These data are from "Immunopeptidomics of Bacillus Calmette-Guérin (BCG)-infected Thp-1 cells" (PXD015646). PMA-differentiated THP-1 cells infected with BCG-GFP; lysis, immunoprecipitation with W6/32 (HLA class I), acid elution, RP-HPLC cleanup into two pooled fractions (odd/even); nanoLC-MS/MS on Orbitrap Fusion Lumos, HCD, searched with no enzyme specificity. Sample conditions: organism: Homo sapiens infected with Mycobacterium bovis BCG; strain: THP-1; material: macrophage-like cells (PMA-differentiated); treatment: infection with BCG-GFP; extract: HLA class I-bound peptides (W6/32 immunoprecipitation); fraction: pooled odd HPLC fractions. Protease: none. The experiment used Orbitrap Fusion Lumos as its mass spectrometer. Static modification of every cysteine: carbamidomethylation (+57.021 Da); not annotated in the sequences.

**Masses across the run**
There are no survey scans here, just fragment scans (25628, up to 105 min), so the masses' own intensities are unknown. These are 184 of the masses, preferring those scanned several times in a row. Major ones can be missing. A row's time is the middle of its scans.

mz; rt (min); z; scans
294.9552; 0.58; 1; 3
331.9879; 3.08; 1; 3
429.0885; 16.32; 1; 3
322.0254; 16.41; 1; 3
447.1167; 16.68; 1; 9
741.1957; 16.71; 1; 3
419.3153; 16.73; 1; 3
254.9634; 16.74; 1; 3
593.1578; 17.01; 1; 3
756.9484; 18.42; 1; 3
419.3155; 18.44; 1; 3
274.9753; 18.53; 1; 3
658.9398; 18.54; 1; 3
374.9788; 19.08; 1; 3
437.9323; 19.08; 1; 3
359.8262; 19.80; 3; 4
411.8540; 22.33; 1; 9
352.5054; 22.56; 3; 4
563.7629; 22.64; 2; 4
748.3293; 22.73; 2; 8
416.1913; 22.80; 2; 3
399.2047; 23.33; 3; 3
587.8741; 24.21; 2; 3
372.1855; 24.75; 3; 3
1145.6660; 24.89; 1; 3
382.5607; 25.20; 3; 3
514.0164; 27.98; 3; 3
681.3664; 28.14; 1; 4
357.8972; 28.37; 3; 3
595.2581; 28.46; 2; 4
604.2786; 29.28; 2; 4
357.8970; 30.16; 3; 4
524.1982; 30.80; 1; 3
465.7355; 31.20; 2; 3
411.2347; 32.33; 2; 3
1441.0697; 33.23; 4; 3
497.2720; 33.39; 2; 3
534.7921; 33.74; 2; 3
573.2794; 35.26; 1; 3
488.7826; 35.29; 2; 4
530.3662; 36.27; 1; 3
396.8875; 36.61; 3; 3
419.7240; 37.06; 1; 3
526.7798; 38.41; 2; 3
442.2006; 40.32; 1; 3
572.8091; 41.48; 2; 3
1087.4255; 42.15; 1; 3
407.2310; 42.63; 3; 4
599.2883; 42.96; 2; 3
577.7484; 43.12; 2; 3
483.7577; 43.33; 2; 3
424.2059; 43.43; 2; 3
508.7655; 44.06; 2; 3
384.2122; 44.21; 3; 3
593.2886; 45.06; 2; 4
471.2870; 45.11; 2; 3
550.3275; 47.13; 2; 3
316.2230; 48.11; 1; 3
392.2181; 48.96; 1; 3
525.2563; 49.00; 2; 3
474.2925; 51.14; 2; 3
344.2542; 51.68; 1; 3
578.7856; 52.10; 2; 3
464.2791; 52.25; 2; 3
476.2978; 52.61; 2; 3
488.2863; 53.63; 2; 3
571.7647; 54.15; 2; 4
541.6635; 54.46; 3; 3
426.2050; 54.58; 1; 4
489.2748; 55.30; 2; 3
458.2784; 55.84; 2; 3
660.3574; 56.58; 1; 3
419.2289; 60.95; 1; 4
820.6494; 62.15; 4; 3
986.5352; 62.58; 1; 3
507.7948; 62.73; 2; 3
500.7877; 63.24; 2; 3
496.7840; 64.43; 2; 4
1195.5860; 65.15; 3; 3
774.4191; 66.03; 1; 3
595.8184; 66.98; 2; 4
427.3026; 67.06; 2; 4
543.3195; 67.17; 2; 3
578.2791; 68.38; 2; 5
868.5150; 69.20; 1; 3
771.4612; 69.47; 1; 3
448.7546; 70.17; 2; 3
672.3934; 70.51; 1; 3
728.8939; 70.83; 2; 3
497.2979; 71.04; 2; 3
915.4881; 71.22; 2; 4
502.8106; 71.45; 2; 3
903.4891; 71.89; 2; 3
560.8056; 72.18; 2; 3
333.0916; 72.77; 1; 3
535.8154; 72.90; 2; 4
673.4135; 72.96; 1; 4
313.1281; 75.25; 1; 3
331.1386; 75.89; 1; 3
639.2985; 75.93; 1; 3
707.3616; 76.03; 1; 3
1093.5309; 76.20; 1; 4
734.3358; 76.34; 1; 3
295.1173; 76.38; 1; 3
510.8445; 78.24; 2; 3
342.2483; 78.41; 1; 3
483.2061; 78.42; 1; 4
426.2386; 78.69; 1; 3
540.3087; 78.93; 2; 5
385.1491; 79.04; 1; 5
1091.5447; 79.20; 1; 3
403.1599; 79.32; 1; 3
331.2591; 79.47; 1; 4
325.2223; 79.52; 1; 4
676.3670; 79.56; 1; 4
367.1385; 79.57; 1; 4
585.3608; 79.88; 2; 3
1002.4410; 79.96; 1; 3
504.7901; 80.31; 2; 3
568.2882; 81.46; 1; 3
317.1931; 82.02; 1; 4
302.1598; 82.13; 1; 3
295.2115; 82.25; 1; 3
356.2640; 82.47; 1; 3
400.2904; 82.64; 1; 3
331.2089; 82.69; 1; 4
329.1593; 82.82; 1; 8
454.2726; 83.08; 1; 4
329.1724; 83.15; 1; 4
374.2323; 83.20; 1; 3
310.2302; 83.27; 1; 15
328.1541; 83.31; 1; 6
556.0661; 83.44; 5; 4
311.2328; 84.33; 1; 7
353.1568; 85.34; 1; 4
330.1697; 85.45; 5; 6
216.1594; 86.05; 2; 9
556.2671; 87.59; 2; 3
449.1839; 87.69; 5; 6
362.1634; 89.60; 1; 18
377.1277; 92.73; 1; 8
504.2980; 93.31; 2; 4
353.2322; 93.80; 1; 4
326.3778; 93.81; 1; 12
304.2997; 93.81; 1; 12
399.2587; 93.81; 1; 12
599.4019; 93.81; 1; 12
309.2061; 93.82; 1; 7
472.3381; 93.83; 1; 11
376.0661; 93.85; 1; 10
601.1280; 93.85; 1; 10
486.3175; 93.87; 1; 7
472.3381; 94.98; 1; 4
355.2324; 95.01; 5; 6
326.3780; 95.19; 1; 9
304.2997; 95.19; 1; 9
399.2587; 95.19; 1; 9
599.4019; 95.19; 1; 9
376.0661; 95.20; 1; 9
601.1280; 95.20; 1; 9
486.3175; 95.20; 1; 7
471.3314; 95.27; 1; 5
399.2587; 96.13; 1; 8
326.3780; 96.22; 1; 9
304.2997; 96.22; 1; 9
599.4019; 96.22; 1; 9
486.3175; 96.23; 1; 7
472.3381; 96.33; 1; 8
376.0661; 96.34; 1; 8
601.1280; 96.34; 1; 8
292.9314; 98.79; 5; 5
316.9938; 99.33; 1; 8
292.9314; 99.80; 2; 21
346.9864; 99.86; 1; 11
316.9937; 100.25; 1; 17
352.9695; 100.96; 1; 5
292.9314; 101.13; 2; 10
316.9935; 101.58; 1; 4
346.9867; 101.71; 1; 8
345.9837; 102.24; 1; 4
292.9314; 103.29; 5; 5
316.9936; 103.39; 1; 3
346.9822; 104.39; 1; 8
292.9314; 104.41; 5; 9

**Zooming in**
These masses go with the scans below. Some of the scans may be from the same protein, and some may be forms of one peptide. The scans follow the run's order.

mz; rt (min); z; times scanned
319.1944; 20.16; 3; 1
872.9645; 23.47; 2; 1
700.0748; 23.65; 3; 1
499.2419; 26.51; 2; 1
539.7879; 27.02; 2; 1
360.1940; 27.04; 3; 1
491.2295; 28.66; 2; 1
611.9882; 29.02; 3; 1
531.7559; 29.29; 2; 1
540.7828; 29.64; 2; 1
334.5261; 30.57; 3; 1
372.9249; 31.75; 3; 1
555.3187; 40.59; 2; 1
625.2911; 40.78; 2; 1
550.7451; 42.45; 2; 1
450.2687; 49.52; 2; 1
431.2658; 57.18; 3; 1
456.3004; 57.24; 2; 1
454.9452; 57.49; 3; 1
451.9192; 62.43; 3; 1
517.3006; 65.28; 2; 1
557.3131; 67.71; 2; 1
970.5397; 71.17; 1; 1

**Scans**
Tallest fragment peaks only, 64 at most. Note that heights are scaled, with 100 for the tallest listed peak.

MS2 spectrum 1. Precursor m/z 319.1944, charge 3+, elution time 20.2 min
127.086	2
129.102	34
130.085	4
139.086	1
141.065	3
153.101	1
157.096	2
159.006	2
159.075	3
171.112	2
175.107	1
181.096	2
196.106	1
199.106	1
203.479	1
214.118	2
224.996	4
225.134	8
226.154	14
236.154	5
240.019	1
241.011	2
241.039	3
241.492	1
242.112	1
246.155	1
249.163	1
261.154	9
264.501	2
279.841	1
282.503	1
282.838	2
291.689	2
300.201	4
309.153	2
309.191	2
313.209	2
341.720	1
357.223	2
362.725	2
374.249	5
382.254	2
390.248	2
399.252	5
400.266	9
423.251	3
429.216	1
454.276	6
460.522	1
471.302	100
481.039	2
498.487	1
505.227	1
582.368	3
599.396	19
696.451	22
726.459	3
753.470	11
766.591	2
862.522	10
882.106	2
Peptide call: GTTPKPKRA
Estimated confidence: 99%
Could also be: nothing close
From: Large ribosomal subunit protein eL37 (RPL37, P61927, Homo sapiens)
Fragment matches:
127.086	2	unknown
129.102	34	unknown
130.085	4	unknown
139.086	1	unknown
141.065	3	b2-H2O+
153.101	1	unknown
157.096	2	unknown
159.006	2	unknown
159.075	3	b2+
171.112	2	internal-TP-CO
175.107	1	unknown
181.096	2	internal-TP-H2O
196.106	1	unknown
199.106	1	internal-TP
203.479	1	unknown
214.118	2	unknown
224.996	4	unknown
225.134	8	unknown
226.154	14	internal-PK
236.154	5	y4++
240.019	1	unknown
241.011	2	unknown
241.039	3	unknown
241.492	1	unknown
242.112	1	b3-H2O+
246.155	1	y2+
249.163	1	unknown
261.154	9	unknown
264.501	2	unknown
279.841	1	unknown
282.503	1	unknown
282.838	2	unknown
291.689	2	y5-NH3++
300.201	4	y5++
309.153	2	unknown
309.191	2	unknown
313.209	2	unknown
341.720	1	unknown
357.223	2	y3-NH3+
362.725	2	unknown
374.249	5	y3+
382.254	2	internal-PKR
390.248	2	y7-H2O++
399.252	5	y7++
400.266	9	unknown
423.251	3	unknown
429.216	1	unknown
454.276	6	y4-NH3+
460.522	1	unknown
471.302	100	y4+
481.039	2	unknown
498.487	1	unknown
505.227	1	unknown
582.368	3	y5-NH3+
599.396	19	y5+
696.451	22	y6+
726.459	3	unknown
753.470	11	unknown
766.591	2	unknown
862.522	10	unknown
882.106	2	unknown

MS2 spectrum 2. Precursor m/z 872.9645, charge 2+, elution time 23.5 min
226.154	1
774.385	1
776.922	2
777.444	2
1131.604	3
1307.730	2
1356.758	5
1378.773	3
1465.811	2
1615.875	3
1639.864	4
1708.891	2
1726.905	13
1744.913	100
Peptide call: EGTTPKPKRAAVAASSSS
Estimated confidence: 90%
Could also be: nothing close
From: Large ribosomal subunit protein eL37 (RPL37, P61927, Homo sapiens)
Fragment matches:
226.154	1	unknown
774.385	1	unknown
776.922	2	b16++
777.444	2	unknown
1131.604	3	y12+
1307.730	2	b13+
1356.758	5	y14+
1378.773	3	b14+
1465.811	2	b15+
1615.875	3	y17+
1639.864	4	b17+
1708.891	2	unknown
1726.905	13	unknown
1744.913	100	precursor+

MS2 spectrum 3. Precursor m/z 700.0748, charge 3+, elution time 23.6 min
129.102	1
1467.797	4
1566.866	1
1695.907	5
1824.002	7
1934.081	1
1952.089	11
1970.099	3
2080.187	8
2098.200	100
Peptide call: IRAKRAKEAAEQDVEKKK
Estimated confidence: 90%
Could also be: nothing close
From: Large ribosomal subunit protein eL13 (RPL13, P26373, Homo sapiens)
Fragment matches:
129.102	1	y1-H2O+
1467.797	4	b13+
1566.866	1	b14+
1695.907	5	b15+
1824.002	7	b16+
1934.081	1	b17-H2O+
1952.089	11	b17+
1970.099	3	unknown
2080.187	8	unknown
2098.200	100	precursor+

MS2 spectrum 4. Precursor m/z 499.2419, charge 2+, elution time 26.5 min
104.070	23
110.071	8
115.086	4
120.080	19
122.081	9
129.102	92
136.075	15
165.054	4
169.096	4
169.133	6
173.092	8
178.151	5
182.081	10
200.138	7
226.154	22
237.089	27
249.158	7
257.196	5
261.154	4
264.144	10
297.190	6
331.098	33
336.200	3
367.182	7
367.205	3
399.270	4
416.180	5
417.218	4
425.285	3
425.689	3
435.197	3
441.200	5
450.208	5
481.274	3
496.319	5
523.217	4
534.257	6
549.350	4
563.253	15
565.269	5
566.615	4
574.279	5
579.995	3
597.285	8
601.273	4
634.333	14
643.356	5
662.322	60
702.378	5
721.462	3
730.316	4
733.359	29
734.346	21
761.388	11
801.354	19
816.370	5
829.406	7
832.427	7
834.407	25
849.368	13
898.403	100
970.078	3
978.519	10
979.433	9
Peptide call: VPAEHQVAM(+15.99)
Estimated confidence: 99%
Could also be: nothing close
From: Nucleolar protein 9 (NOP9, Q86U38, Homo sapiens)
Fragment matches:
104.070	23	unknown
110.071	8	immonium H
115.086	4	unknown
120.080	19	unknown
122.081	9	unknown
129.102	92	unknown
136.075	15	unknown
165.054	4	unknown
169.096	4	unknown
169.133	6	a2+
173.092	8	y2-CH4SO+
178.151	5	unknown
182.081	10	unknown
200.138	7	unknown
226.154	22	unknown
237.089	27	y2+
249.158	7	unknown
257.196	5	unknown
261.154	4	unknown
264.144	10	unknown
297.190	6	unknown
331.098	33	unknown
336.200	3	unknown
367.182	7	unknown
367.205	3	unknown
399.270	4	unknown
416.180	5	unknown
417.218	4	unknown
425.285	3	unknown
425.689	3	unknown
435.197	3	internal-PAEH
441.200	5	unknown
450.208	5	unknown
481.274	3	unknown
496.319	5	unknown
523.217	4	unknown
534.257	6	unknown
549.350	4	unknown
563.253	15	internal-PAEHQ
565.269	5	unknown
566.615	4	unknown
574.279	5	unknown
579.995	3	unknown
597.285	8	unknown
601.273	4	y5+
634.333	14	unknown
643.356	5	unknown
662.322	60	b6+
702.378	5	unknown
721.462	3	unknown
730.316	4	y6+
733.359	29	unknown
734.346	21	unknown
761.388	11	b7+
801.354	19	y7+
816.370	5	unknown
829.406	7	unknown
832.427	7	b8+
834.407	25	y8-CH4SO+
849.368	13	unknown
898.403	100	y8+
970.078	3	unknown
978.519	10	unknown
979.433	9	unknown

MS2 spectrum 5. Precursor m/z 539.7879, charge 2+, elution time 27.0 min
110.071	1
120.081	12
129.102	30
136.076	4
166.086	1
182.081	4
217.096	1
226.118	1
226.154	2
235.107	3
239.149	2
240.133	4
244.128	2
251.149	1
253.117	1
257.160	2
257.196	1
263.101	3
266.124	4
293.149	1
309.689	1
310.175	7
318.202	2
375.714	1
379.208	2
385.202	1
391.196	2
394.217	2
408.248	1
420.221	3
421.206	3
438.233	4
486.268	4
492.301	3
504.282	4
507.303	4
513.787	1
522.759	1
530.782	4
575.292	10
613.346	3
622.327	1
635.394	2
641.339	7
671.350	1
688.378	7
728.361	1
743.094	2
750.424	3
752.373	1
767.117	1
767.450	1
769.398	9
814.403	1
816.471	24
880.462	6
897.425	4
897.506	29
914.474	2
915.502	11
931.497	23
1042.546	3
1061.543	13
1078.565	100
Peptide call: FDKLHQKY
Estimated confidence: 99%
Could also be: nothing close
From: Holliday junction recognition protein (HJURP, Q8NCD3, Homo sapiens)
Fragment matches:
110.071	1	immonium H
120.081	12	immonium F
129.102	30	unknown
136.076	4	immonium Y
166.086	1	unknown
182.081	4	y1+
217.096	1	unknown
226.118	1	unknown
226.154	2	unknown
235.107	3	a2+
239.149	2	unknown
240.133	4	unknown
244.128	2	b4-NH3++
251.149	1	internal-LH
253.117	1	unknown
257.160	2	internal-QK
257.196	1	unknown
263.101	3	b2+
266.124	4	internal-HQ
293.149	1	y2-NH3+
309.689	1	unknown
310.175	7	y2+
318.202	2	unknown
375.714	1	unknown
379.208	2	internal-LHQ
385.202	1	b6++
391.196	2	b3+
394.217	2	internal-HQK
408.248	1	unknown
420.221	3	y3-H2O+
421.206	3	y3-NH3+
438.233	4	y3+
486.268	4	b4-H2O+
492.301	3	unknown
504.282	4	b4+
507.303	4	internal-KLHQ
513.787	1	unknown
522.759	1	unknown
530.782	4	precursor-H2O++
575.292	10	y4+
613.346	3	a5+
622.327	1	unknown
635.394	2	unknown
641.339	7	b5+
671.350	1	y5-NH3+
688.378	7	y5+
728.361	1	unknown
743.094	2	unknown
750.424	3	unknown
752.373	1	b6-NH3+
767.117	1	unknown
767.450	1	unknown
769.398	9	b6+
814.403	1	unknown
816.471	24	y6+
880.462	6	b7-NH3+
897.425	4	unknown
897.506	29	unknown
914.474	2	y7-NH3+
915.502	11	unknown
931.497	23	y7+
1042.546	3	unknown
1061.543	13	unknown
1078.565	100	precursor+

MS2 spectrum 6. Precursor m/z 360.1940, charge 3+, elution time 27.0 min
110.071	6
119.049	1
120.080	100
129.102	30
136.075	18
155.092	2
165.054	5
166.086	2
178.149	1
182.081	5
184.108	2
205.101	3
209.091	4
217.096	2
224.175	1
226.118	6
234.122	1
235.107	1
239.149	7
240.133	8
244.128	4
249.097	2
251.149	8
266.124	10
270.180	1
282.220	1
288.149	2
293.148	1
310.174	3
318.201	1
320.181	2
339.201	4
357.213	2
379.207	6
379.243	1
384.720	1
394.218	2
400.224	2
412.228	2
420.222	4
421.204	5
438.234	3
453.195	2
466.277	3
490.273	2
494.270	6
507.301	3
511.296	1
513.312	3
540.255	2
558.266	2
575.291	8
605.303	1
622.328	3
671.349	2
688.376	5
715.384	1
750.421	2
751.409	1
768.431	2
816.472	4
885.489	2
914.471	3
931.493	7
The same neutral mass as scan 5, in a different charge state and at about the same time. The peaks in common include that scan's y1+, y2+, y3+, y4+, y5+, y6+ and y7+.
Peptide call: FDKLHQKY
Estimated confidence: 99%
Could also be: nothing close
From: Holliday junction recognition protein (HJURP, Q8NCD3, Homo sapiens)
Fragment matches:
110.071	6	immonium H
119.049	1	unknown
120.080	100	immonium F
129.102	30	unknown
136.075	18	immonium Y
155.092	2	unknown
165.054	5	unknown
166.086	2	unknown
178.149	1	unknown
182.081	5	y1+
184.108	2	unknown
205.101	3	unknown
209.091	4	unknown
217.096	2	unknown
224.175	1	unknown
226.118	6	unknown
234.122	1	unknown
235.107	1	a2+
239.149	7	unknown
240.133	8	unknown
244.128	4	b4-NH3++
249.097	2	unknown
251.149	8	internal-LH
266.124	10	internal-HQ
270.180	1	unknown
282.220	1	unknown
288.149	2	y4++
293.148	1	y2-NH3+
310.174	3	y2+
318.201	1	unknown
320.181	2	unknown
339.201	4	unknown
357.213	2	internal-DKL
379.207	6	internal-LHQ
379.243	1	internal-KLH
384.720	1	unknown
394.218	2	internal-HQK
400.224	2	y6-NH3++
412.228	2	unknown
420.222	4	y3-H2O+
421.204	5	y3-NH3+
438.234	3	y3+
453.195	2	unknown
466.277	3	unknown
490.273	2	unknown
494.270	6	internal-DKLH
507.301	3	internal-KLHQ
511.296	1	unknown
513.312	3	unknown
540.255	2	unknown
558.266	2	y4-NH3+
575.291	8	y4+
605.303	1	unknown
622.328	3	unknown
671.349	2	y5-NH3+
688.376	5	y5+
715.384	1	unknown
750.421	2	unknown
751.409	1	unknown
768.431	2	unknown
816.472	4	y6+
885.489	2	unknown
914.471	3	y7-NH3+
931.493	7	y7+

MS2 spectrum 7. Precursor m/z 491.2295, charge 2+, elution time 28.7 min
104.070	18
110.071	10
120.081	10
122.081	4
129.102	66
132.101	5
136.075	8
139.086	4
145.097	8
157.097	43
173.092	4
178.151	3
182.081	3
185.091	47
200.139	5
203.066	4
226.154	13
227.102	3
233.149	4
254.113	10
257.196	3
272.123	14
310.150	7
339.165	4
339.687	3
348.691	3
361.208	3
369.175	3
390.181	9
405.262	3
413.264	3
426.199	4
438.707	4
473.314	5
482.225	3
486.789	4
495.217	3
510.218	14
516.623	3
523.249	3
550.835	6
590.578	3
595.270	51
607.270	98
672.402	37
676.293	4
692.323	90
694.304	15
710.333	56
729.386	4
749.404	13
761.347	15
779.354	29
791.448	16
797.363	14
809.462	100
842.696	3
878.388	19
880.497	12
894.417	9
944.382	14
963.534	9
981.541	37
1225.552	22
Peptide call: not identified
A peptide near this m/z would explain some peaks: TAHSRPVTL (2+, m/z 491.28): y1+ 132.10, b2+ 173.09, y2+ 233.15, b3+ 310.15, y6+ 672.40, b7+ 749.40, y7+ 809.46, y8+ 880.50

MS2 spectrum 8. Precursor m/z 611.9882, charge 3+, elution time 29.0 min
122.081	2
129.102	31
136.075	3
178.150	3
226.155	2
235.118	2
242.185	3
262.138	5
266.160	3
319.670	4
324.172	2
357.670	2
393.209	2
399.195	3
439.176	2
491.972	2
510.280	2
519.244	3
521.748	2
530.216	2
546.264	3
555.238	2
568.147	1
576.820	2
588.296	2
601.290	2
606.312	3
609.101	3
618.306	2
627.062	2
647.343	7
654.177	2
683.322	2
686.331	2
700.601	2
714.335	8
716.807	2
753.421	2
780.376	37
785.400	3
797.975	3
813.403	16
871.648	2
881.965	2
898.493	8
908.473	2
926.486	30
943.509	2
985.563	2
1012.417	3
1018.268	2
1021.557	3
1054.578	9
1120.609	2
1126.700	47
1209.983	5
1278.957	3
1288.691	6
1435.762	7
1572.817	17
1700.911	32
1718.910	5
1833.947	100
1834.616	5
Peptide call: APSRNGMVLKPHFHKD
Estimated confidence: 99%
Could also be: nothing close
From: Large ribosomal subunit protein eL13 (RPL13, P26373, Homo sapiens)
Fragment matches:
122.081	2	unknown
129.102	31	unknown
136.075	3	unknown
178.150	3	unknown
226.155	2	unknown
235.118	2	unknown
242.185	3	unknown
262.138	5	y2+
266.160	3	unknown
319.670	4	unknown
324.172	2	unknown
357.670	2	b7++
393.209	2	unknown
399.195	3	y3+
439.176	2	unknown
491.972	2	unknown
510.280	2	internal-KPHF
519.244	3	internal-PHFH
521.748	2	unknown
530.216	2	unknown
546.264	3	y4+
555.238	2	unknown
568.147	1	unknown
576.820	2	unknown
588.296	2	unknown
601.290	2	unknown
606.312	3	precursor-NH3+++
609.101	3	unknown
618.306	2	unknown
627.062	2	unknown
647.343	7	internal-PHFHK
654.177	2	unknown
683.322	2	y5+
686.331	2	unknown
700.601	2	unknown
714.335	8	b7+
716.807	2	unknown
753.421	2	unknown
780.376	37	y6+
785.400	3	unknown
797.975	3	unknown
813.403	16	b8+
871.648	2	unknown
881.965	2	y15++
898.493	8	a9+
908.473	2	y7+
926.486	30	b9+
943.509	2	unknown
985.563	2	unknown
1012.417	3	unknown
1018.268	2	unknown
1021.557	3	y8+
1054.578	9	b10+
1120.609	2	y9+
1126.700	47	unknown
1209.983	5	unknown
1278.957	3	unknown
1288.691	6	b12+
1435.762	7	b13+
1572.817	17	b14+
1700.911	32	b15+
1718.910	5	unknown
1833.947	100	precursor+
1834.616	5	unknown

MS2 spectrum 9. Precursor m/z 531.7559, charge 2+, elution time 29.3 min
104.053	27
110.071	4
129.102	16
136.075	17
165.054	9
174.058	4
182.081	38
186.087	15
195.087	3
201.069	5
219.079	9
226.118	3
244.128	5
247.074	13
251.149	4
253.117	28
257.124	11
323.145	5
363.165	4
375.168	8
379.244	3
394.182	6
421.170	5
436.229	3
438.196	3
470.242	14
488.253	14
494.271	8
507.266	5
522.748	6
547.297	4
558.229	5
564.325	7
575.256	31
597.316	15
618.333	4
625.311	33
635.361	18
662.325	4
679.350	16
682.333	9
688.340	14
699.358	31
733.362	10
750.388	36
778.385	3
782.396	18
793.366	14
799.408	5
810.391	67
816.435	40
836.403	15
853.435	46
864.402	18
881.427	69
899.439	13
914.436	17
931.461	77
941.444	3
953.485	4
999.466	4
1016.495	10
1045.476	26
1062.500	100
Peptide call: MDKIHGQAY
Estimated confidence: 99%
Could also be: nothing close
From: Zinc finger MYM-type protein 1 (ZMYM1, Q5SVZ6, Homo sapiens)
Fragment matches:
104.053	27	immonium M
110.071	4	immonium H
129.102	16	unknown
136.075	17	immonium Y
165.054	9	unknown
174.058	4	unknown
182.081	38	y1+
186.087	15	internal-GQ
195.087	3	internal-HG
201.069	5	unknown
219.079	9	a2+
226.118	3	unknown
244.128	5	internal-DK
247.074	13	b2+
251.149	4	internal-IH
253.117	28	y2+
257.124	11	internal-GQA
323.145	5	internal-HGQ
363.165	4	y3-H2O+
375.168	8	b3+
379.244	3	internal-KIH
394.182	6	internal-HGQA
421.170	5	y4-NH3+
436.229	3	internal-IHGQ
438.196	3	y4+
470.242	14	b4-H2O+
488.253	14	b4+
494.271	8	internal-DKIH
507.266	5	unknown
522.748	6	precursor-H2O++
547.297	4	unknown
558.229	5	y5-NH3+
564.325	7	unknown
575.256	31	y5+
597.316	15	a5+
618.333	4	unknown
625.311	33	b5+
635.361	18	unknown
662.325	4	unknown
679.350	16	unknown
682.333	9	b6+
688.340	14	y6+
699.358	31	unknown
733.362	10	unknown
750.388	36	unknown
778.385	3	unknown
782.396	18	a7+
793.366	14	b7-NH3+
799.408	5	y7-NH3+
810.391	67	b7+
816.435	40	y7+
836.403	15	unknown
853.435	46	a8+
864.402	18	b8-NH3+
881.427	69	b8+
899.439	13	unknown
914.436	17	y8-NH3+
931.461	77	y8+
941.444	3	unknown
953.485	4	unknown
999.466	4	unknown
1016.495	10	unknown
1045.476	26	unknown
1062.500	100	precursor+

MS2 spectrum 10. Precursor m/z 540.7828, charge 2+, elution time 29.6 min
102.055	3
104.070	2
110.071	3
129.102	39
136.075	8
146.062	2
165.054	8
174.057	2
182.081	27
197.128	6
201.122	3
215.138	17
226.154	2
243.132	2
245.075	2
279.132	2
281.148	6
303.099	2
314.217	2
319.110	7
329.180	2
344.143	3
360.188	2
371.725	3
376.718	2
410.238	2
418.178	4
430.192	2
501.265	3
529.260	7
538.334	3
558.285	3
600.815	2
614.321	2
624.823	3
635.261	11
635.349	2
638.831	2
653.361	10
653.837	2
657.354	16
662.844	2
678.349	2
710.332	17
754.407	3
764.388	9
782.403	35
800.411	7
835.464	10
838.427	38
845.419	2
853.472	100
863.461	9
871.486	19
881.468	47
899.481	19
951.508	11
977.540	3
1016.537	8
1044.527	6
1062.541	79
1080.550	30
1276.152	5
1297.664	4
Peptide call: ELKGKDEVY
Estimated confidence: 99%
Could also be: nothing close
From: Protein kinase C epsilon type (PRKCE, Q02156, Homo sapiens)
Fragment matches:
102.055	3	a1+
104.070	2	unknown
110.071	3	unknown
129.102	39	unknown
136.075	8	immonium Y
146.062	2	unknown
165.054	8	unknown
174.057	2	unknown
182.081	27	y1+
197.128	6	unknown
201.122	3	unknown
215.138	17	a2+
226.154	2	unknown
243.132	2	b2+
245.075	2	unknown
279.132	2	unknown
281.148	6	y2+
303.099	2	unknown
314.217	2	internal-KGK
319.110	7	unknown
329.180	2	unknown
344.143	3	internal-DEV
360.188	2	unknown
371.725	3	unknown
376.718	2	unknown
410.238	2	b4-H2O+
418.178	4	unknown
430.192	2	internal-GKDE
501.265	3	unknown
529.260	7	unknown
538.334	3	b5-H2O+
558.285	3	unknown
600.815	2	unknown
614.321	2	unknown
624.823	3	unknown
635.261	11	unknown
635.349	2	unknown
638.831	2	unknown
653.361	10	b6-H2O+
653.837	2	unknown
657.354	16	unknown
662.844	2	unknown
678.349	2	unknown
710.332	17	y6+
754.407	3	unknown
764.388	9	unknown
782.403	35	b7-H2O+
800.411	7	b7+
835.464	10	unknown
838.427	38	y7+
845.419	2	unknown
853.472	100	unknown
863.461	9	unknown
871.486	19	a8+
881.468	47	b8-H2O+
899.481	19	b8+
951.508	11	y8+
977.540	3	unknown
1016.537	8	unknown
1044.527	6	unknown
1062.541	79	unknown
1080.550	30	precursor+
1276.152	5	unknown
1297.664	4	unknown

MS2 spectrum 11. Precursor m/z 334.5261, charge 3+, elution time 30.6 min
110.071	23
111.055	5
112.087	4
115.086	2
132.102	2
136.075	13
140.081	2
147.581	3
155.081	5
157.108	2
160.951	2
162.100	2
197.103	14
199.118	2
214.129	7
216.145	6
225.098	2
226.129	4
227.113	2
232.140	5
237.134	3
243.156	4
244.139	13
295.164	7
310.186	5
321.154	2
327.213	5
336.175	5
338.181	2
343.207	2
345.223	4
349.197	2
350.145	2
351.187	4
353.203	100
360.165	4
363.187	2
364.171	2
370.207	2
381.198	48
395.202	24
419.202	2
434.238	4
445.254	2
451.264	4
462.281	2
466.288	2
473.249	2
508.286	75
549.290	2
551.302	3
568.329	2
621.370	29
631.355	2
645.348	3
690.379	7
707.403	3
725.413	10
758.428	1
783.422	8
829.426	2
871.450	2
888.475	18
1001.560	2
Peptide call: RSHLGRYL
Estimated confidence: 99%
Could also be: nothing close
From: Fascin (FSCN1, Q16658, Homo sapiens)
Fragment matches:
110.071	23	immonium H
111.055	5	unknown
112.087	4	immonium R-NH3
115.086	2	unknown
132.102	2	y1+
136.075	13	immonium Y
140.081	2	unknown
147.581	3	unknown
155.081	5	unknown
157.108	2	unknown
160.951	2	unknown
162.100	2	unknown
197.103	14	internal-SH-CO
199.118	2	unknown
214.129	7	internal-GR
216.145	6	a2+
225.098	2	internal-SH
226.129	4	b2-H2O+
227.113	2	b2-NH3+
232.140	5	unknown
237.134	3	unknown
243.156	4	unknown
244.139	13	b2+
295.164	7	y2+
310.186	5	unknown
321.154	2	unknown
327.213	5	internal-LGR
336.175	5	unknown
338.181	2	internal-SHL
343.207	2	unknown
345.223	4	unknown
349.197	2	unknown
350.145	2	unknown
351.187	4	unknown
353.203	100	a3+
360.165	4	unknown
363.187	2	b3-H2O+
364.171	2	b3-NH3+
370.207	2	unknown
381.198	48	b3+
395.202	24	internal-SHLG
419.202	2	unknown
434.238	4	y3-NH3+
445.254	2	unknown
451.264	4	y3+
462.281	2	unknown
466.288	2	unknown
473.249	2	unknown
508.286	75	y4+
549.290	2	unknown
551.302	3	b5+
568.329	2	unknown
621.370	29	y5+
631.355	2	unknown
645.348	3	unknown
690.379	7	b6-NH3+
707.403	3	b6+
725.413	10	unknown
758.428	1	y6+
783.422	8	unknown
829.426	2	unknown
871.450	2	unknown
888.475	18	unknown
1001.560	2	precursor+

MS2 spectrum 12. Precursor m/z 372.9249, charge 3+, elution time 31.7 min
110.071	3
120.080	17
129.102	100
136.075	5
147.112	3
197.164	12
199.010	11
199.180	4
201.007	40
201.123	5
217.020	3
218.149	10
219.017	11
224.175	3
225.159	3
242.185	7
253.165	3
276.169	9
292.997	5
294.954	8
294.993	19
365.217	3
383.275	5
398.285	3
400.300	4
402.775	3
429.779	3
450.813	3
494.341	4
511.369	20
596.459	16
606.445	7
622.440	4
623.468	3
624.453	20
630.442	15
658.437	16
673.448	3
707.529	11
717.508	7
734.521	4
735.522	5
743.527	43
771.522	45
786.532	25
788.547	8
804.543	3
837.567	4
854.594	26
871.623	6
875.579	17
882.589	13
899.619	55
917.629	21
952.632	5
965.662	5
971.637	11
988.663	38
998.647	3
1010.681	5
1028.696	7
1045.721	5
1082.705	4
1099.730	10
Peptide call: KLLRKIFKA
Estimated confidence: 99%
Could also be: nothing close
From: Protein arginine N-methyltransferase 7 (PRMT7, Q9NVM4, Homo sapiens)
Fragment matches:
110.071	3	unknown
120.080	17	immonium F
129.102	100	unknown
136.075	5	unknown
147.112	3	unknown
197.164	12	unknown
199.010	11	unknown
199.180	4	unknown
201.007	40	unknown
201.123	5	y2-NH3+
217.020	3	unknown
218.149	10	y2+
219.017	11	unknown
224.175	3	b2-H2O+
225.159	3	b2-NH3+
242.185	7	b2+
253.165	3	unknown
276.169	9	unknown
292.997	5	unknown
294.954	8	unknown
294.993	19	unknown
365.217	3	y3+
383.275	5	internal-LLR
398.285	3	internal-LRK
400.300	4	unknown
402.775	3	unknown
429.779	3	y7-NH3++
450.813	3	unknown
494.341	4	b4-NH3+
511.369	20	b4+
596.459	16	unknown
606.445	7	unknown
622.440	4	b5-NH3+
623.468	3	unknown
624.453	20	unknown
630.442	15	unknown
658.437	16	unknown
673.448	3	unknown
707.529	11	unknown
717.508	7	unknown
734.521	4	unknown
735.522	5	b6-NH3+
743.527	43	unknown
771.522	45	unknown
786.532	25	unknown
788.547	8	unknown
804.543	3	unknown
837.567	4	unknown
854.594	26	unknown
871.623	6	a7+
875.579	17	y7+
882.589	13	b7-NH3+
899.619	55	b7+
917.629	21	unknown
952.632	5	unknown
965.662	5	unknown
971.637	11	y8-NH3+
988.663	38	y8+
998.647	3	unknown
1010.681	5	b8-NH3+
1028.696	7	unknown
1045.721	5	unknown
1082.705	4	unknown
1099.730	10	unknown

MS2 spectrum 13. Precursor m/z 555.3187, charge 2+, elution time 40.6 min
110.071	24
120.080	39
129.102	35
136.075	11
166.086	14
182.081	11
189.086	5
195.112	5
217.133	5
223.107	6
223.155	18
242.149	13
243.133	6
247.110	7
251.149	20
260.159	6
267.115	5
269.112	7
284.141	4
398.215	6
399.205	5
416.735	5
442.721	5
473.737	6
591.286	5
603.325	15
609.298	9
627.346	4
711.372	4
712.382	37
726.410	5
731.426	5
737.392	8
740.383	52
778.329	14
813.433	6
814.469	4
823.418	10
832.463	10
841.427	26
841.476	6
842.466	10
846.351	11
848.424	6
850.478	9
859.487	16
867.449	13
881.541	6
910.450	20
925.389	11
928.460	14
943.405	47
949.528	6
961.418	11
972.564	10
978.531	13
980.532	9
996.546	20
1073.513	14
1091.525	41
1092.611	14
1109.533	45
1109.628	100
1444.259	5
Peptide call: HLQETKLQL
Estimated confidence: 99%
Could also be: nothing close
From: Kinesin-like protein KIF11 (KIF11, P52732, Homo sapiens)
Fragment matches:
110.071	24	immonium H
120.080	39	unknown
129.102	35	unknown
136.075	11	unknown
166.086	14	unknown
182.081	11	unknown
189.086	5	unknown
195.112	5	unknown
217.133	5	unknown
223.107	6	unknown
223.155	18	a2+
242.149	13	y2-H2O+
243.133	6	y2-NH3+
247.110	7	unknown
251.149	20	b2+
260.159	6	y2+
267.115	5	unknown
269.112	7	unknown
284.141	4	unknown
398.215	6	unknown
399.205	5	unknown
416.735	5	b7-H2O++
442.721	5	unknown
473.737	6	unknown
591.286	5	b5-H2O+
603.325	15	unknown
609.298	9	b5+
627.346	4	unknown
711.372	4	unknown
712.382	37	unknown
726.410	5	unknown
731.426	5	y6+
737.392	8	b6+
740.383	52	unknown
778.329	14	unknown
813.433	6	unknown
814.469	4	unknown
823.418	10	unknown
832.463	10	b7-H2O+
841.427	26	unknown
841.476	6	y7-H2O+
842.466	10	y7-NH3+
846.351	11	unknown
848.424	6	unknown
850.478	9	b7+
859.487	16	y7+
867.449	13	unknown
881.541	6	unknown
910.450	20	unknown
925.389	11	unknown
928.460	14	unknown
943.405	47	unknown
949.528	6	unknown
961.418	11	unknown
972.564	10	y8+
978.531	13	b8+
980.532	9	unknown
996.546	20	unknown
1073.513	14	unknown
1091.525	41	unknown
1092.611	14	unknown
1109.533	45	unknown
1109.628	100	precursor+
1444.259	5	unknown
Probably mixed in: ADRLFHTSY (2+, m/z 555.27): y1+ 182.08, y2+ 269.11, b5+ 603.33, b6+ 740.38, b7+ 841.43, b8+ 928.46

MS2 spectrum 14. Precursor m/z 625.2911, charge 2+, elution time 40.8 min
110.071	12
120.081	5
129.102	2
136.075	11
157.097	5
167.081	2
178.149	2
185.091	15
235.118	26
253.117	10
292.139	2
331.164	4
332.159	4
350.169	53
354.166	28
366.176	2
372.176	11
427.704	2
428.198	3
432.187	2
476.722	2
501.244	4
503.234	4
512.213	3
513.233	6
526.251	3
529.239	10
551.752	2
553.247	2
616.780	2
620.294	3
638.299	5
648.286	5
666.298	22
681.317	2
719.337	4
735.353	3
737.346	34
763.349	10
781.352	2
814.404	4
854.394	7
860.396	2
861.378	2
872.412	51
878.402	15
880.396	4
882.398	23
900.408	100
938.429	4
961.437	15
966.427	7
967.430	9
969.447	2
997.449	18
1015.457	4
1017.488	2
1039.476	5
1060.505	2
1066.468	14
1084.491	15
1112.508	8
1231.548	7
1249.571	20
Peptide call: HPHPGPNYPSF
Estimated confidence: 99%
Could also be: nothing close
From: Krueppel-like factor 4 (KLF4, O43474, Homo sapiens)
Fragment matches:
110.071	12	immonium H
120.081	5	immonium F
129.102	2	unknown
136.075	11	immonium Y
157.097	5	internal-PS-CO
167.081	2	internal-PS-H2O
178.149	2	unknown
185.091	15	internal-PS
235.118	26	b2+
253.117	10	y2+
292.139	2	internal-HPG
331.164	4	unknown
332.159	4	y3-H2O+
350.169	53	y3+
354.166	28	b3-H2O+
366.176	2	internal-PGPN
372.176	11	b3+
427.704	2	unknown
428.198	3	unknown
432.187	2	internal-GPNY
476.722	2	unknown
501.244	4	unknown
503.234	4	unknown
512.213	3	unknown
513.233	6	y4+
526.251	3	b5+
529.239	10	internal-PGPNY
551.752	2	unknown
553.247	2	unknown
616.780	2	precursor-NH3++
620.294	3	unknown
638.299	5	unknown
648.286	5	unknown
666.298	22	unknown
681.317	2	unknown
719.337	4	b7-H2O+
735.353	3	unknown
737.346	34	b7+
763.349	10	unknown
781.352	2	y7+
814.404	4	unknown
854.394	7	unknown
860.396	2	y8-H2O+
861.378	2	y8-NH3+
872.412	51	a8+
878.402	15	y8+
880.396	4	unknown
882.398	23	b8-H2O+
900.408	100	b8+
938.429	4	unknown
961.437	15	unknown
966.427	7	unknown
967.430	9	unknown
969.447	2	unknown
997.449	18	unknown
1015.457	4	y9+
1017.488	2	unknown
1039.476	5	unknown
1060.505	2	unknown
1066.468	14	unknown
1084.491	15	b10+
1112.508	8	y10+
1231.548	7	unknown
1249.571	20	precursor+

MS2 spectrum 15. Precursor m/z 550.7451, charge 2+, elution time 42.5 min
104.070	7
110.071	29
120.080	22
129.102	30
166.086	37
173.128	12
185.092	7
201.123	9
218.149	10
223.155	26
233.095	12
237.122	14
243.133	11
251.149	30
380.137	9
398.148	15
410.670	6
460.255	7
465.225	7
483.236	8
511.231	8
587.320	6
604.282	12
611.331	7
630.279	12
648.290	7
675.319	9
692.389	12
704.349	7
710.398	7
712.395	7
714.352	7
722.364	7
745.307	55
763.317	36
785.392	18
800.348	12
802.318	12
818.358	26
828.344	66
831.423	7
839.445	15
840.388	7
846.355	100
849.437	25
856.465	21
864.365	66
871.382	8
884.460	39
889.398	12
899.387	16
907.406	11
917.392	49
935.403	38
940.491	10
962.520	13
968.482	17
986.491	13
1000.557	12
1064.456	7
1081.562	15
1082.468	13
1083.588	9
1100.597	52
Peptide call: EMHLHDTAF
Estimated confidence: 99%
Could also be: nothing close
From: Choline/ethanolaminephosphotransferase 1 (CEPT1, Q9Y6K0, Homo sapiens)
Fragment matches:
104.070	7	unknown
110.071	29	immonium H
120.080	22	immonium F
129.102	30	unknown
166.086	37	y1+
173.128	12	unknown
185.092	7	unknown
201.123	9	unknown
218.149	10	unknown
223.155	26	internal-HL-CO
233.095	12	a2+
237.122	14	y2+
243.133	11	unknown
251.149	30	internal-HL
380.137	9	b3-H2O+
398.148	15	b3+
410.670	6	unknown
460.255	7	unknown
465.225	7	unknown
483.236	8	a4+
511.231	8	b4+
587.320	6	unknown
604.282	12	unknown
611.331	7	unknown
630.279	12	b5-H2O+
648.290	7	b5+
675.319	9	unknown
692.389	12	unknown
704.349	7	unknown
710.398	7	unknown
712.395	7	unknown
714.352	7	unknown
722.364	7	unknown
745.307	55	b6-H2O+
763.317	36	b6+
785.392	18	unknown
800.348	12	unknown
802.318	12	unknown
818.358	26	unknown
828.344	66	unknown
831.423	7	unknown
839.445	15	unknown
840.388	7	unknown
846.355	100	b7-H2O+
849.437	25	unknown
856.465	21	unknown
864.365	66	b7+
871.382	8	unknown
884.460	39	unknown
889.398	12	unknown
899.387	16	unknown
907.406	11	a8+
917.392	49	b8-H2O+
935.403	38	b8+
940.491	10	unknown
962.520	13	unknown
968.482	17	unknown
986.491	13	unknown
1000.557	12	unknown
1064.456	7	unknown
1081.562	15	unknown
1082.468	13	unknown
1083.588	9	unknown
1100.597	52	unknown

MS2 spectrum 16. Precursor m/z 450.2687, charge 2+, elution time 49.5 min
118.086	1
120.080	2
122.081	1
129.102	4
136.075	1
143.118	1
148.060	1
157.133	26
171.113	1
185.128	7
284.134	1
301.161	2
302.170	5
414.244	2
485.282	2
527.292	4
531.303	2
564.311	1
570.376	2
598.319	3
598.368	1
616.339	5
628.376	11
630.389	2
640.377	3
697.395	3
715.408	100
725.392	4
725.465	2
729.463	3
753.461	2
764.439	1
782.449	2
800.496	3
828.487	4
Peptide call: ALSGRLPSV
Estimated confidence: 99%
Could also be: nothing close
From: Protein argonaute-2 (AGO2, Q9UKV8, Homo sapiens)
Fragment matches:
118.086	1	y1+
120.080	2	unknown
122.081	1	unknown
129.102	4	unknown
136.075	1	unknown
143.118	1	unknown
148.060	1	unknown
157.133	26	a2+
171.113	1	unknown
185.128	7	b2+
284.134	1	unknown
301.161	2	internal-SGR
302.170	5	y3+
414.244	2	internal-LSGR
485.282	2	b5+
527.292	4	unknown
531.303	2	unknown
564.311	1	unknown
570.376	2	unknown
598.319	3	unknown
598.368	1	b6+
616.339	5	unknown
628.376	11	y6+
630.389	2	unknown
640.377	3	unknown
697.395	3	y7-H2O+
715.408	100	y7+
725.392	4	unknown
725.465	2	unknown
729.463	3	unknown
753.461	2	unknown
764.439	1	b8-H2O+
782.449	2	b8+
800.496	3	unknown
828.487	4	y8+

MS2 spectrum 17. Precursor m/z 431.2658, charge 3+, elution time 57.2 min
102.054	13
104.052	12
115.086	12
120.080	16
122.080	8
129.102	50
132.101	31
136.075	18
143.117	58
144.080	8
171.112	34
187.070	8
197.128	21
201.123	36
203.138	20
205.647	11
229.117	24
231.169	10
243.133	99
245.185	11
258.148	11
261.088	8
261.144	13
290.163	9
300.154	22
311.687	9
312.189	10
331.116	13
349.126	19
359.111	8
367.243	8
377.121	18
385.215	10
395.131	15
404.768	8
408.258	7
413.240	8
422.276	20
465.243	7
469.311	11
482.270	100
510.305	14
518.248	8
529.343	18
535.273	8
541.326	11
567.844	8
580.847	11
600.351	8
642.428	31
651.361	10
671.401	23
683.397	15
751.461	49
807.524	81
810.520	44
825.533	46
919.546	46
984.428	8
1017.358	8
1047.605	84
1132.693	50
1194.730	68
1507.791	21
Peptide call: PLRDPALRQLL
Estimated confidence: 99%
Could also be: nothing close
From: Progranulin (GRN, P28799, Homo sapiens)
Fragment matches:
102.054	13	unknown
104.052	12	unknown
115.086	12	unknown
120.080	16	unknown
122.080	8	unknown
129.102	50	unknown
132.101	31	y1+
136.075	18	unknown
143.117	58	unknown
144.080	8	unknown
171.112	34	unknown
187.070	8	unknown
197.128	21	unknown
201.123	36	unknown
203.138	20	unknown
205.647	11	unknown
229.117	24	unknown
231.169	10	unknown
243.133	99	unknown
245.185	11	y2+
258.148	11	unknown
261.088	8	unknown
261.144	13	unknown
290.163	9	b5++
300.154	22	unknown
311.687	9	unknown
312.189	10	unknown
331.116	13	unknown
349.126	19	unknown
359.111	8	unknown
367.243	8	b3+
377.121	18	unknown
385.215	10	internal-LRD
395.131	15	unknown
404.768	8	unknown
408.258	7	unknown
413.240	8	unknown
422.276	20	unknown
465.243	7	b4-NH3+
469.311	11	unknown
482.270	100	b4+
510.305	14	unknown
518.248	8	unknown
529.343	18	y4+
535.273	8	unknown
541.326	11	y9++
567.844	8	unknown
580.847	11	b10++
600.351	8	unknown
642.428	31	y5+
651.361	10	unknown
671.401	23	unknown
683.397	15	unknown
751.461	49	unknown
807.524	81	unknown
810.520	44	y7+
825.533	46	unknown
919.546	46	b8+
984.428	8	unknown
1017.358	8	unknown
1047.605	84	b9+
1132.693	50	unknown
1194.730	68	y10+
1507.791	21	unknown

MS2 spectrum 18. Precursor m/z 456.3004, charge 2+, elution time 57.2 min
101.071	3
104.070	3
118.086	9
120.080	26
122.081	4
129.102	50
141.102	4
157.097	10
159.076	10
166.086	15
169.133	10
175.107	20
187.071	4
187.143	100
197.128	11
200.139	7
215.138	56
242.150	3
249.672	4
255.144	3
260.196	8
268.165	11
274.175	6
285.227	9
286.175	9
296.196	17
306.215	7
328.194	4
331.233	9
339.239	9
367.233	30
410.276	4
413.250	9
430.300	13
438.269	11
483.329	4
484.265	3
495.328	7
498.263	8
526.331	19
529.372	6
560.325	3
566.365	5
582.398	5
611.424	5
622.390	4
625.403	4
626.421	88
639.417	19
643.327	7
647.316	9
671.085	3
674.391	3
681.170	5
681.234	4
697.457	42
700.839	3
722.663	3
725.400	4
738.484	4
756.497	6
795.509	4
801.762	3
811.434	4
Peptide call: TLAPVVAKL
Estimated confidence: 99%
Could also be: nothing close
From: MAX gene-associated protein (MGA, Q8IWI9, Homo sapiens)
Fragment matches:
101.071	3	unknown
104.070	3	unknown
118.086	9	unknown
120.080	26	unknown
122.081	4	unknown
129.102	50	unknown
141.102	4	unknown
157.097	10	unknown
159.076	10	unknown
166.086	15	unknown
169.133	10	unknown
175.107	20	unknown
187.071	4	unknown
187.143	100	a2+
197.128	11	b2-H2O+
200.139	7	internal-AK
215.138	56	b2+
242.150	3	unknown
249.672	4	unknown
255.144	3	unknown
260.196	8	y2+
268.165	11	b3-H2O+
274.175	6	unknown
285.227	9	unknown
286.175	9	b3+
296.196	17	internal-PVV
306.215	7	unknown
328.194	4	unknown
331.233	9	y3+
339.239	9	unknown
367.233	30	internal-APVV
410.276	4	unknown
413.250	9	unknown
430.300	13	y4+
438.269	11	unknown
483.329	4	unknown
484.265	3	unknown
495.328	7	internal-PVVAK
498.263	8	unknown
526.331	19	unknown
529.372	6	y5+
560.325	3	unknown
566.365	5	unknown
582.398	5	unknown
611.424	5	unknown
622.390	4	unknown
625.403	4	unknown
626.421	88	y6+
639.417	19	unknown
643.327	7	unknown
647.316	9	unknown
671.085	3	unknown
674.391	3	unknown
681.170	5	unknown
681.234	4	unknown
697.457	42	y7+
700.839	3	unknown
722.663	3	unknown
725.400	4	unknown
738.484	4	unknown
756.497	6	unknown
795.509	4	unknown
801.762	3	unknown
811.434	4	unknown

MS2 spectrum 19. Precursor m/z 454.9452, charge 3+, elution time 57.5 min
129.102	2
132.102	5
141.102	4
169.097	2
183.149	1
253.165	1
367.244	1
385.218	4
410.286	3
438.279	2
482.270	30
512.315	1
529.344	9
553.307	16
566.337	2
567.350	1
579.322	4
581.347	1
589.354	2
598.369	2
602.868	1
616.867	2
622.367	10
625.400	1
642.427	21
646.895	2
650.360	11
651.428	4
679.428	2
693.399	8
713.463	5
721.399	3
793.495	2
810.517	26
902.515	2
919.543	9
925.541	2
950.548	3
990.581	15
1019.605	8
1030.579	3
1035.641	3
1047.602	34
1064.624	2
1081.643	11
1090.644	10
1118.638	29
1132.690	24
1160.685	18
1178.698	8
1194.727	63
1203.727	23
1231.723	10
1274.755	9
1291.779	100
Against scan 17, the neutral mass is about 71.04 Da heavier. Shared peaks include that scan's y1+, y4+, y5+, y7+ and y10+. Shifted by that mass: that scan's b3+ to 438.28 (b4+ here), b4+ to 553.31 (b5+ here), b8+ to 990.58 (b9+ here), b9+ to 1118.64 (b10+ here).
Peptide call: APLRDPALRQLL
Estimated confidence: 99%
Could also be: nothing close
From: Progranulin (GRN, P28799, Homo sapiens)
Fragment matches:
129.102	2	unknown
132.102	5	y1+
141.102	4	a2+
169.097	2	b2+
183.149	1	unknown
253.165	1	unknown
367.244	1	internal-PLR
385.218	4	internal-LRD
410.286	3	a4+
438.279	2	b4+
482.270	30	internal-PLRD
512.315	1	y4-NH3+
529.344	9	y4+
553.307	16	b5+
566.337	2	internal-PALRQ
567.350	1	unknown
579.322	4	internal-PLRDP
581.347	1	unknown
589.354	2	y10-NH3++
598.369	2	unknown
602.868	1	unknown
616.867	2	unknown
622.367	10	a6+
625.400	1	y5-NH3+
642.427	21	y5+
646.895	2	unknown
650.360	11	b6+
651.428	4	unknown
679.428	2	unknown
693.399	8	a7+
713.463	5	y6+
721.399	3	b7+
793.495	2	y7-NH3+
810.517	26	y7+
902.515	2	unknown
919.543	9	unknown
925.541	2	y8+
950.548	3	unknown
990.581	15	b9+
1019.605	8	unknown
1030.579	3	unknown
1035.641	3	unknown
1047.602	34	unknown
1064.624	2	y9-NH3+
1081.643	11	y9+
1090.644	10	a10+
1118.638	29	b10+
1132.690	24	unknown
1160.685	18	unknown
1178.698	8	unknown
1194.727	63	y10+
1203.727	23	a11+
1231.723	10	b11+
1274.755	9	y11-NH3+
1291.779	100	y11+

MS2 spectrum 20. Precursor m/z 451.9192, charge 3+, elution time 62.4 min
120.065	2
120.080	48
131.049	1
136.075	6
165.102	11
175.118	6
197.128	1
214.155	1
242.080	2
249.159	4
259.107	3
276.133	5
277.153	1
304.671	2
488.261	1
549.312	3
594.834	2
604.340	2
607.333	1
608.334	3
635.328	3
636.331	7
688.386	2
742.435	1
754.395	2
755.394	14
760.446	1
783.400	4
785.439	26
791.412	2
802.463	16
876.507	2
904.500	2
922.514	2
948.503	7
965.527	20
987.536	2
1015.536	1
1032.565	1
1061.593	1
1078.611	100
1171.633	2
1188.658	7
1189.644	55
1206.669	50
Peptide call: FQLYPRNFLR
Estimated confidence: 99%
Could also be: nothing close
From: Large ribosomal subunit protein mL41 (MRPL41, Q8IXM3, Homo sapiens)
Fragment matches:
120.065	2	unknown
120.080	48	immonium F
131.049	1	unknown
136.075	6	immonium Y
165.102	11	unknown
175.118	6	y1+
197.128	1	unknown
214.155	1	unknown
242.080	2	unknown
249.159	4	internal-LY-CO
259.107	3	b2-NH3+
276.133	5	b2+
277.153	1	internal-LY
304.671	2	unknown
488.261	1	unknown
549.312	3	y4+
594.834	2	unknown
604.340	2	unknown
607.333	1	unknown
608.334	3	unknown
635.328	3	unknown
636.331	7	unknown
688.386	2	y5-NH3+
742.435	1	unknown
754.395	2	unknown
755.394	14	unknown
760.446	1	unknown
783.400	4	unknown
785.439	26	y6-NH3+
791.412	2	unknown
802.463	16	y6+
876.507	2	unknown
904.500	2	unknown
922.514	2	unknown
948.503	7	y7-NH3+
965.527	20	y7+
987.536	2	unknown
1015.536	1	unknown
1032.565	1	unknown
1061.593	1	y8-NH3+
1078.611	100	y8+
1171.633	2	unknown
1188.658	7	unknown
1189.644	55	y9-NH3+
1206.669	50	y9+

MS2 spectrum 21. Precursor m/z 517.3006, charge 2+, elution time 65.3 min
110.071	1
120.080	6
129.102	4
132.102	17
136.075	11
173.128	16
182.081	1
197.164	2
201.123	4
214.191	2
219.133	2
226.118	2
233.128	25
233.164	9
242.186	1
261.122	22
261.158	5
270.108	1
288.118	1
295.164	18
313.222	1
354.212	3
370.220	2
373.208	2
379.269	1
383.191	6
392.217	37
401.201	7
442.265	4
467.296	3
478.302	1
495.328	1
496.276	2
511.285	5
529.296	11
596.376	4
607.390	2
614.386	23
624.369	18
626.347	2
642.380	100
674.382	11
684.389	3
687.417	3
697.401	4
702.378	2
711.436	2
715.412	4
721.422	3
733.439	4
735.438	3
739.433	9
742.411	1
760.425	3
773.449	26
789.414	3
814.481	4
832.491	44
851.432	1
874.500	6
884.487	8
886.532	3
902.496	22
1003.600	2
Peptide call: KIAESIPYL
Estimated confidence: 99%
Could also be: nothing close
From: Aspartyl/asparaginyl beta-hydroxylase (ASPH, Q12797, Homo sapiens)
Fragment matches:
110.071	1	unknown
120.080	6	unknown
129.102	4	unknown
132.102	17	y1+
136.075	11	immonium Y
173.128	16	internal-SI-CO
182.081	1	unknown
197.164	2	unknown
201.123	4	internal-SI
214.191	2	a2+
219.133	2	unknown
226.118	2	unknown
233.128	25	internal-PY-CO
233.164	9	unknown
242.186	1	b2+
261.122	22	internal-PY
261.158	5	unknown
270.108	1	internal-AES-H2O
288.118	1	internal-AES
295.164	18	y2+
313.222	1	b3+
354.212	3	unknown
370.220	2	b7++
373.208	2	unknown
379.269	1	unknown
383.191	6	unknown
392.217	37	y3+
401.201	7	internal-IAES
442.265	4	b4+
467.296	3	unknown
478.302	1	unknown
495.328	1	unknown
496.276	2	unknown
511.285	5	b5-H2O+
529.296	11	b5+
596.376	4	unknown
607.390	2	unknown
614.386	23	a6+
624.369	18	b6-H2O+
626.347	2	unknown
642.380	100	b6+
674.382	11	unknown
684.389	3	unknown
687.417	3	unknown
697.401	4	unknown
702.378	2	unknown
711.436	2	a7+
715.412	4	unknown
721.422	3	b7-H2O+
733.439	4	unknown
735.438	3	unknown
739.433	9	b7+
742.411	1	unknown
760.425	3	unknown
773.449	26	unknown
789.414	3	unknown
814.481	4	unknown
832.491	44	unknown
851.432	1	unknown
874.500	6	a8+
884.487	8	b8-H2O+
886.532	3	unknown
902.496	22	b8+
1003.600	2	unknown

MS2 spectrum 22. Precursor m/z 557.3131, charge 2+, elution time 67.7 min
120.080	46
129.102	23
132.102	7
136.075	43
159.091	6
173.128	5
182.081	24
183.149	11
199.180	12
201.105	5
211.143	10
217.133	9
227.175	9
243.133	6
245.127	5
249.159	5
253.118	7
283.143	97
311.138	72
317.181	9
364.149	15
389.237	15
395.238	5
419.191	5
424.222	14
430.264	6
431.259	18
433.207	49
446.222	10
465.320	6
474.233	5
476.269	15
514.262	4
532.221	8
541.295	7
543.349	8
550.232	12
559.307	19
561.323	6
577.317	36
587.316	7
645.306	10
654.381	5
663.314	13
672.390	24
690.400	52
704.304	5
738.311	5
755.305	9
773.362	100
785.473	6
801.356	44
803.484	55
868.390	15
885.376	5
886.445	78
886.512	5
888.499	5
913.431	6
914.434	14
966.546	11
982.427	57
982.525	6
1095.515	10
Peptide call: FYILTSKEL
Estimated confidence: 99%
Could also be: nothing close
From: Serine/threonine-protein kinase 17B (STK17B, O94768, Homo sapiens)
Fragment matches:
120.080	46	immonium F
129.102	23	unknown
132.102	7	y1+
136.075	43	immonium Y
159.091	6	unknown
173.128	5	unknown
182.081	24	unknown
183.149	11	unknown
199.180	12	internal-IL-CO
201.105	5	unknown
211.143	10	unknown
217.133	9	unknown
227.175	9	internal-IL
243.133	6	y2-H2O+
245.127	5	unknown
249.159	5	unknown
253.118	7	unknown
283.143	97	a2+
311.138	72	b2+
317.181	9	internal-TSK
364.149	15	unknown
389.237	15	y3+
395.238	5	unknown
419.191	5	unknown
424.222	14	b3+
430.264	6	internal-LTSK
431.259	18	unknown
433.207	49	unknown
446.222	10	internal-TSKE
465.320	6	unknown
474.233	5	unknown
476.269	15	y4+
514.262	4	unknown
532.221	8	unknown
541.295	7	unknown
543.349	8	unknown
550.232	12	unknown
559.307	19	y5-H2O+
561.323	6	unknown
577.317	36	y5+
587.316	7	unknown
645.306	10	unknown
654.381	5	unknown
663.314	13	unknown
672.390	24	y6-H2O+
690.400	52	y6+
704.304	5	unknown
738.311	5	unknown
755.305	9	unknown
773.362	100	unknown
785.473	6	y7-H2O+
801.356	44	unknown
803.484	55	y7+
868.390	15	unknown
885.376	5	unknown
886.445	78	unknown
886.512	5	unknown
888.499	5	unknown
913.431	6	unknown
914.434	14	unknown
966.546	11	y8+
982.427	57	unknown
982.525	6	b8+
1095.515	10	unknown

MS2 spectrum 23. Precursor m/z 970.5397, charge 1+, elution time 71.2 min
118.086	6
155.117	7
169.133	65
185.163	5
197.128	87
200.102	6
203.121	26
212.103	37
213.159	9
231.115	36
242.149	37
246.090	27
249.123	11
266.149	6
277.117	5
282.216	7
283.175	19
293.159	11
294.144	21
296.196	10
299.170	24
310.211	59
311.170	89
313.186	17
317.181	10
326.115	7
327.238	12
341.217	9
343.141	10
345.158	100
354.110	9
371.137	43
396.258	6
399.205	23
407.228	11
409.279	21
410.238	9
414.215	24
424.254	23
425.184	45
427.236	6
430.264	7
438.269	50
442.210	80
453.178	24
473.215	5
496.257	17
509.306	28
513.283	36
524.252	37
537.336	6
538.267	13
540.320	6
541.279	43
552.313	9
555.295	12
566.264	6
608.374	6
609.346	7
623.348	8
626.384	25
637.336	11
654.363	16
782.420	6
Peptide call: VMNPVIQAV
Estimated confidence: 99%
Could also be: nothing close
From: MAX gene-associated protein (MGA, Q8IWI9, Homo sapiens)
Fragment matches:
118.086	6	y1+
155.117	7	unknown
169.133	65	unknown
185.163	5	unknown
197.128	87	unknown
200.102	6	unknown
203.121	26	a2+
212.103	37	unknown
213.159	9	unknown
231.115	36	b2+
242.149	37	unknown
246.090	27	unknown
249.123	11	unknown
266.149	6	unknown
277.117	5	unknown
282.216	7	unknown
283.175	19	unknown
293.159	11	unknown
294.144	21	unknown
296.196	10	unknown
299.170	24	y3-H2O+
310.211	59	internal-PVI
311.170	89	internal-NPV
313.186	17	internal-IQA
317.181	10	y3+
326.115	7	unknown
327.238	12	unknown
341.217	9	internal-VIQ
343.141	10	internal-MNP
345.158	100	b3+
354.110	9	unknown
371.137	43	unknown
396.258	6	unknown
399.205	23	unknown
407.228	11	unknown
409.279	21	unknown
410.238	9	unknown
414.215	24	a4+
424.254	23	internal-NPVI
425.184	45	b4-NH3+
427.236	6	unknown
430.264	7	y4+
438.269	50	internal-PVIQ
442.210	80	b4+
453.178	24	unknown
473.215	5	unknown
496.257	17	unknown
509.306	28	internal-PVIQA
513.283	36	a5+
524.252	37	b5-NH3+
537.336	6	unknown
538.267	13	unknown
540.320	6	unknown
541.279	43	b5+
552.313	9	unknown
555.295	12	unknown
566.264	6	unknown
608.374	6	unknown
609.346	7	unknown
623.348	8	unknown
626.384	25	y6+
637.336	11	b6-NH3+
654.363	16	b6+
782.420	6	b7+

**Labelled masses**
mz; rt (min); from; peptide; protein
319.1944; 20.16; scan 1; GTTPKPKRA; RPL37
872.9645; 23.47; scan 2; EGTTPKPKRAAVAASSSS; RPL37
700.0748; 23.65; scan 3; IRAKRAKEAAEQDVEKKK; RPL13
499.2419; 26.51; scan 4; VPAEHQVAM(+15.99); NOP9
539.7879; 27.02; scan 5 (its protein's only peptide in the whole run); FDKLHQKY; HJURP (rests on one peptide)
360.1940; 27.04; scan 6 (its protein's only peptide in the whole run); FDKLHQKY; HJURP (rests on one peptide)
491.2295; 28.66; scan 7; unknown; -
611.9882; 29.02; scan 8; APSRNGMVLKPHFHKD; RPL13
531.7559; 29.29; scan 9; MDKIHGQAY; ZMYM1
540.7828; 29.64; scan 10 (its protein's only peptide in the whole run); ELKGKDEVY; PRKCE (rests on one peptide)
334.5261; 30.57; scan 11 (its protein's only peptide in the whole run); RSHLGRYL; FSCN1 (rests on one peptide)
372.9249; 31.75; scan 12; KLLRKIFKA; PRMT7
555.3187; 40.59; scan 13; HLQETKLQL; KIF11
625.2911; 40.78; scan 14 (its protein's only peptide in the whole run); HPHPGPNYPSF; KLF4 (rests on one peptide)
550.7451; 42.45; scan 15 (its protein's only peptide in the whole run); EMHLHDTAF; CEPT1 (rests on one peptide)
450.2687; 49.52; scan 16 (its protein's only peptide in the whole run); ALSGRLPSV; AGO2 (rests on one peptide)
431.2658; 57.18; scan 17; PLRDPALRQLL; GRN
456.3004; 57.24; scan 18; TLAPVVAKL; MGA
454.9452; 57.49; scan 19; APLRDPALRQLL; GRN
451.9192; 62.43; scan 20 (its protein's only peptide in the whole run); FQLYPRNFLR; MRPL41 (rests on one peptide)
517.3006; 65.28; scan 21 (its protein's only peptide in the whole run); KIAESIPYL; ASPH (rests on one peptide)
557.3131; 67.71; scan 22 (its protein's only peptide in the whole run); FYILTSKEL; STK17B (rests on one peptide)
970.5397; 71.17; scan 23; VMNPVIQAV; MGA

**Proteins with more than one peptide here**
- Scans 1 and 2: 2 peptides of Large ribosomal subunit protein eL37 (RPL37, P61927, Homo sapiens). These scans cover residues 80-97 of its 97 residues.
- Scans 3 and 8: 2 peptides of Large ribosomal subunit protein eL13 (RPL13, P26373, Homo sapiens). These scans cover residues 2-17 and 194-211 of its 211 residues.
- Scans 17 and 19: 2 peptides of Progranulin (GRN, P28799, Homo sapiens). These scans cover residues 582-593 of its 593 residues.
- Scans 18 and 23: 2 peptides of MAX gene-associated protein (MGA, Q8IWI9, Homo sapiens). These scans cover residues 1863-1871 and 3045-3053 of its 3065 residues.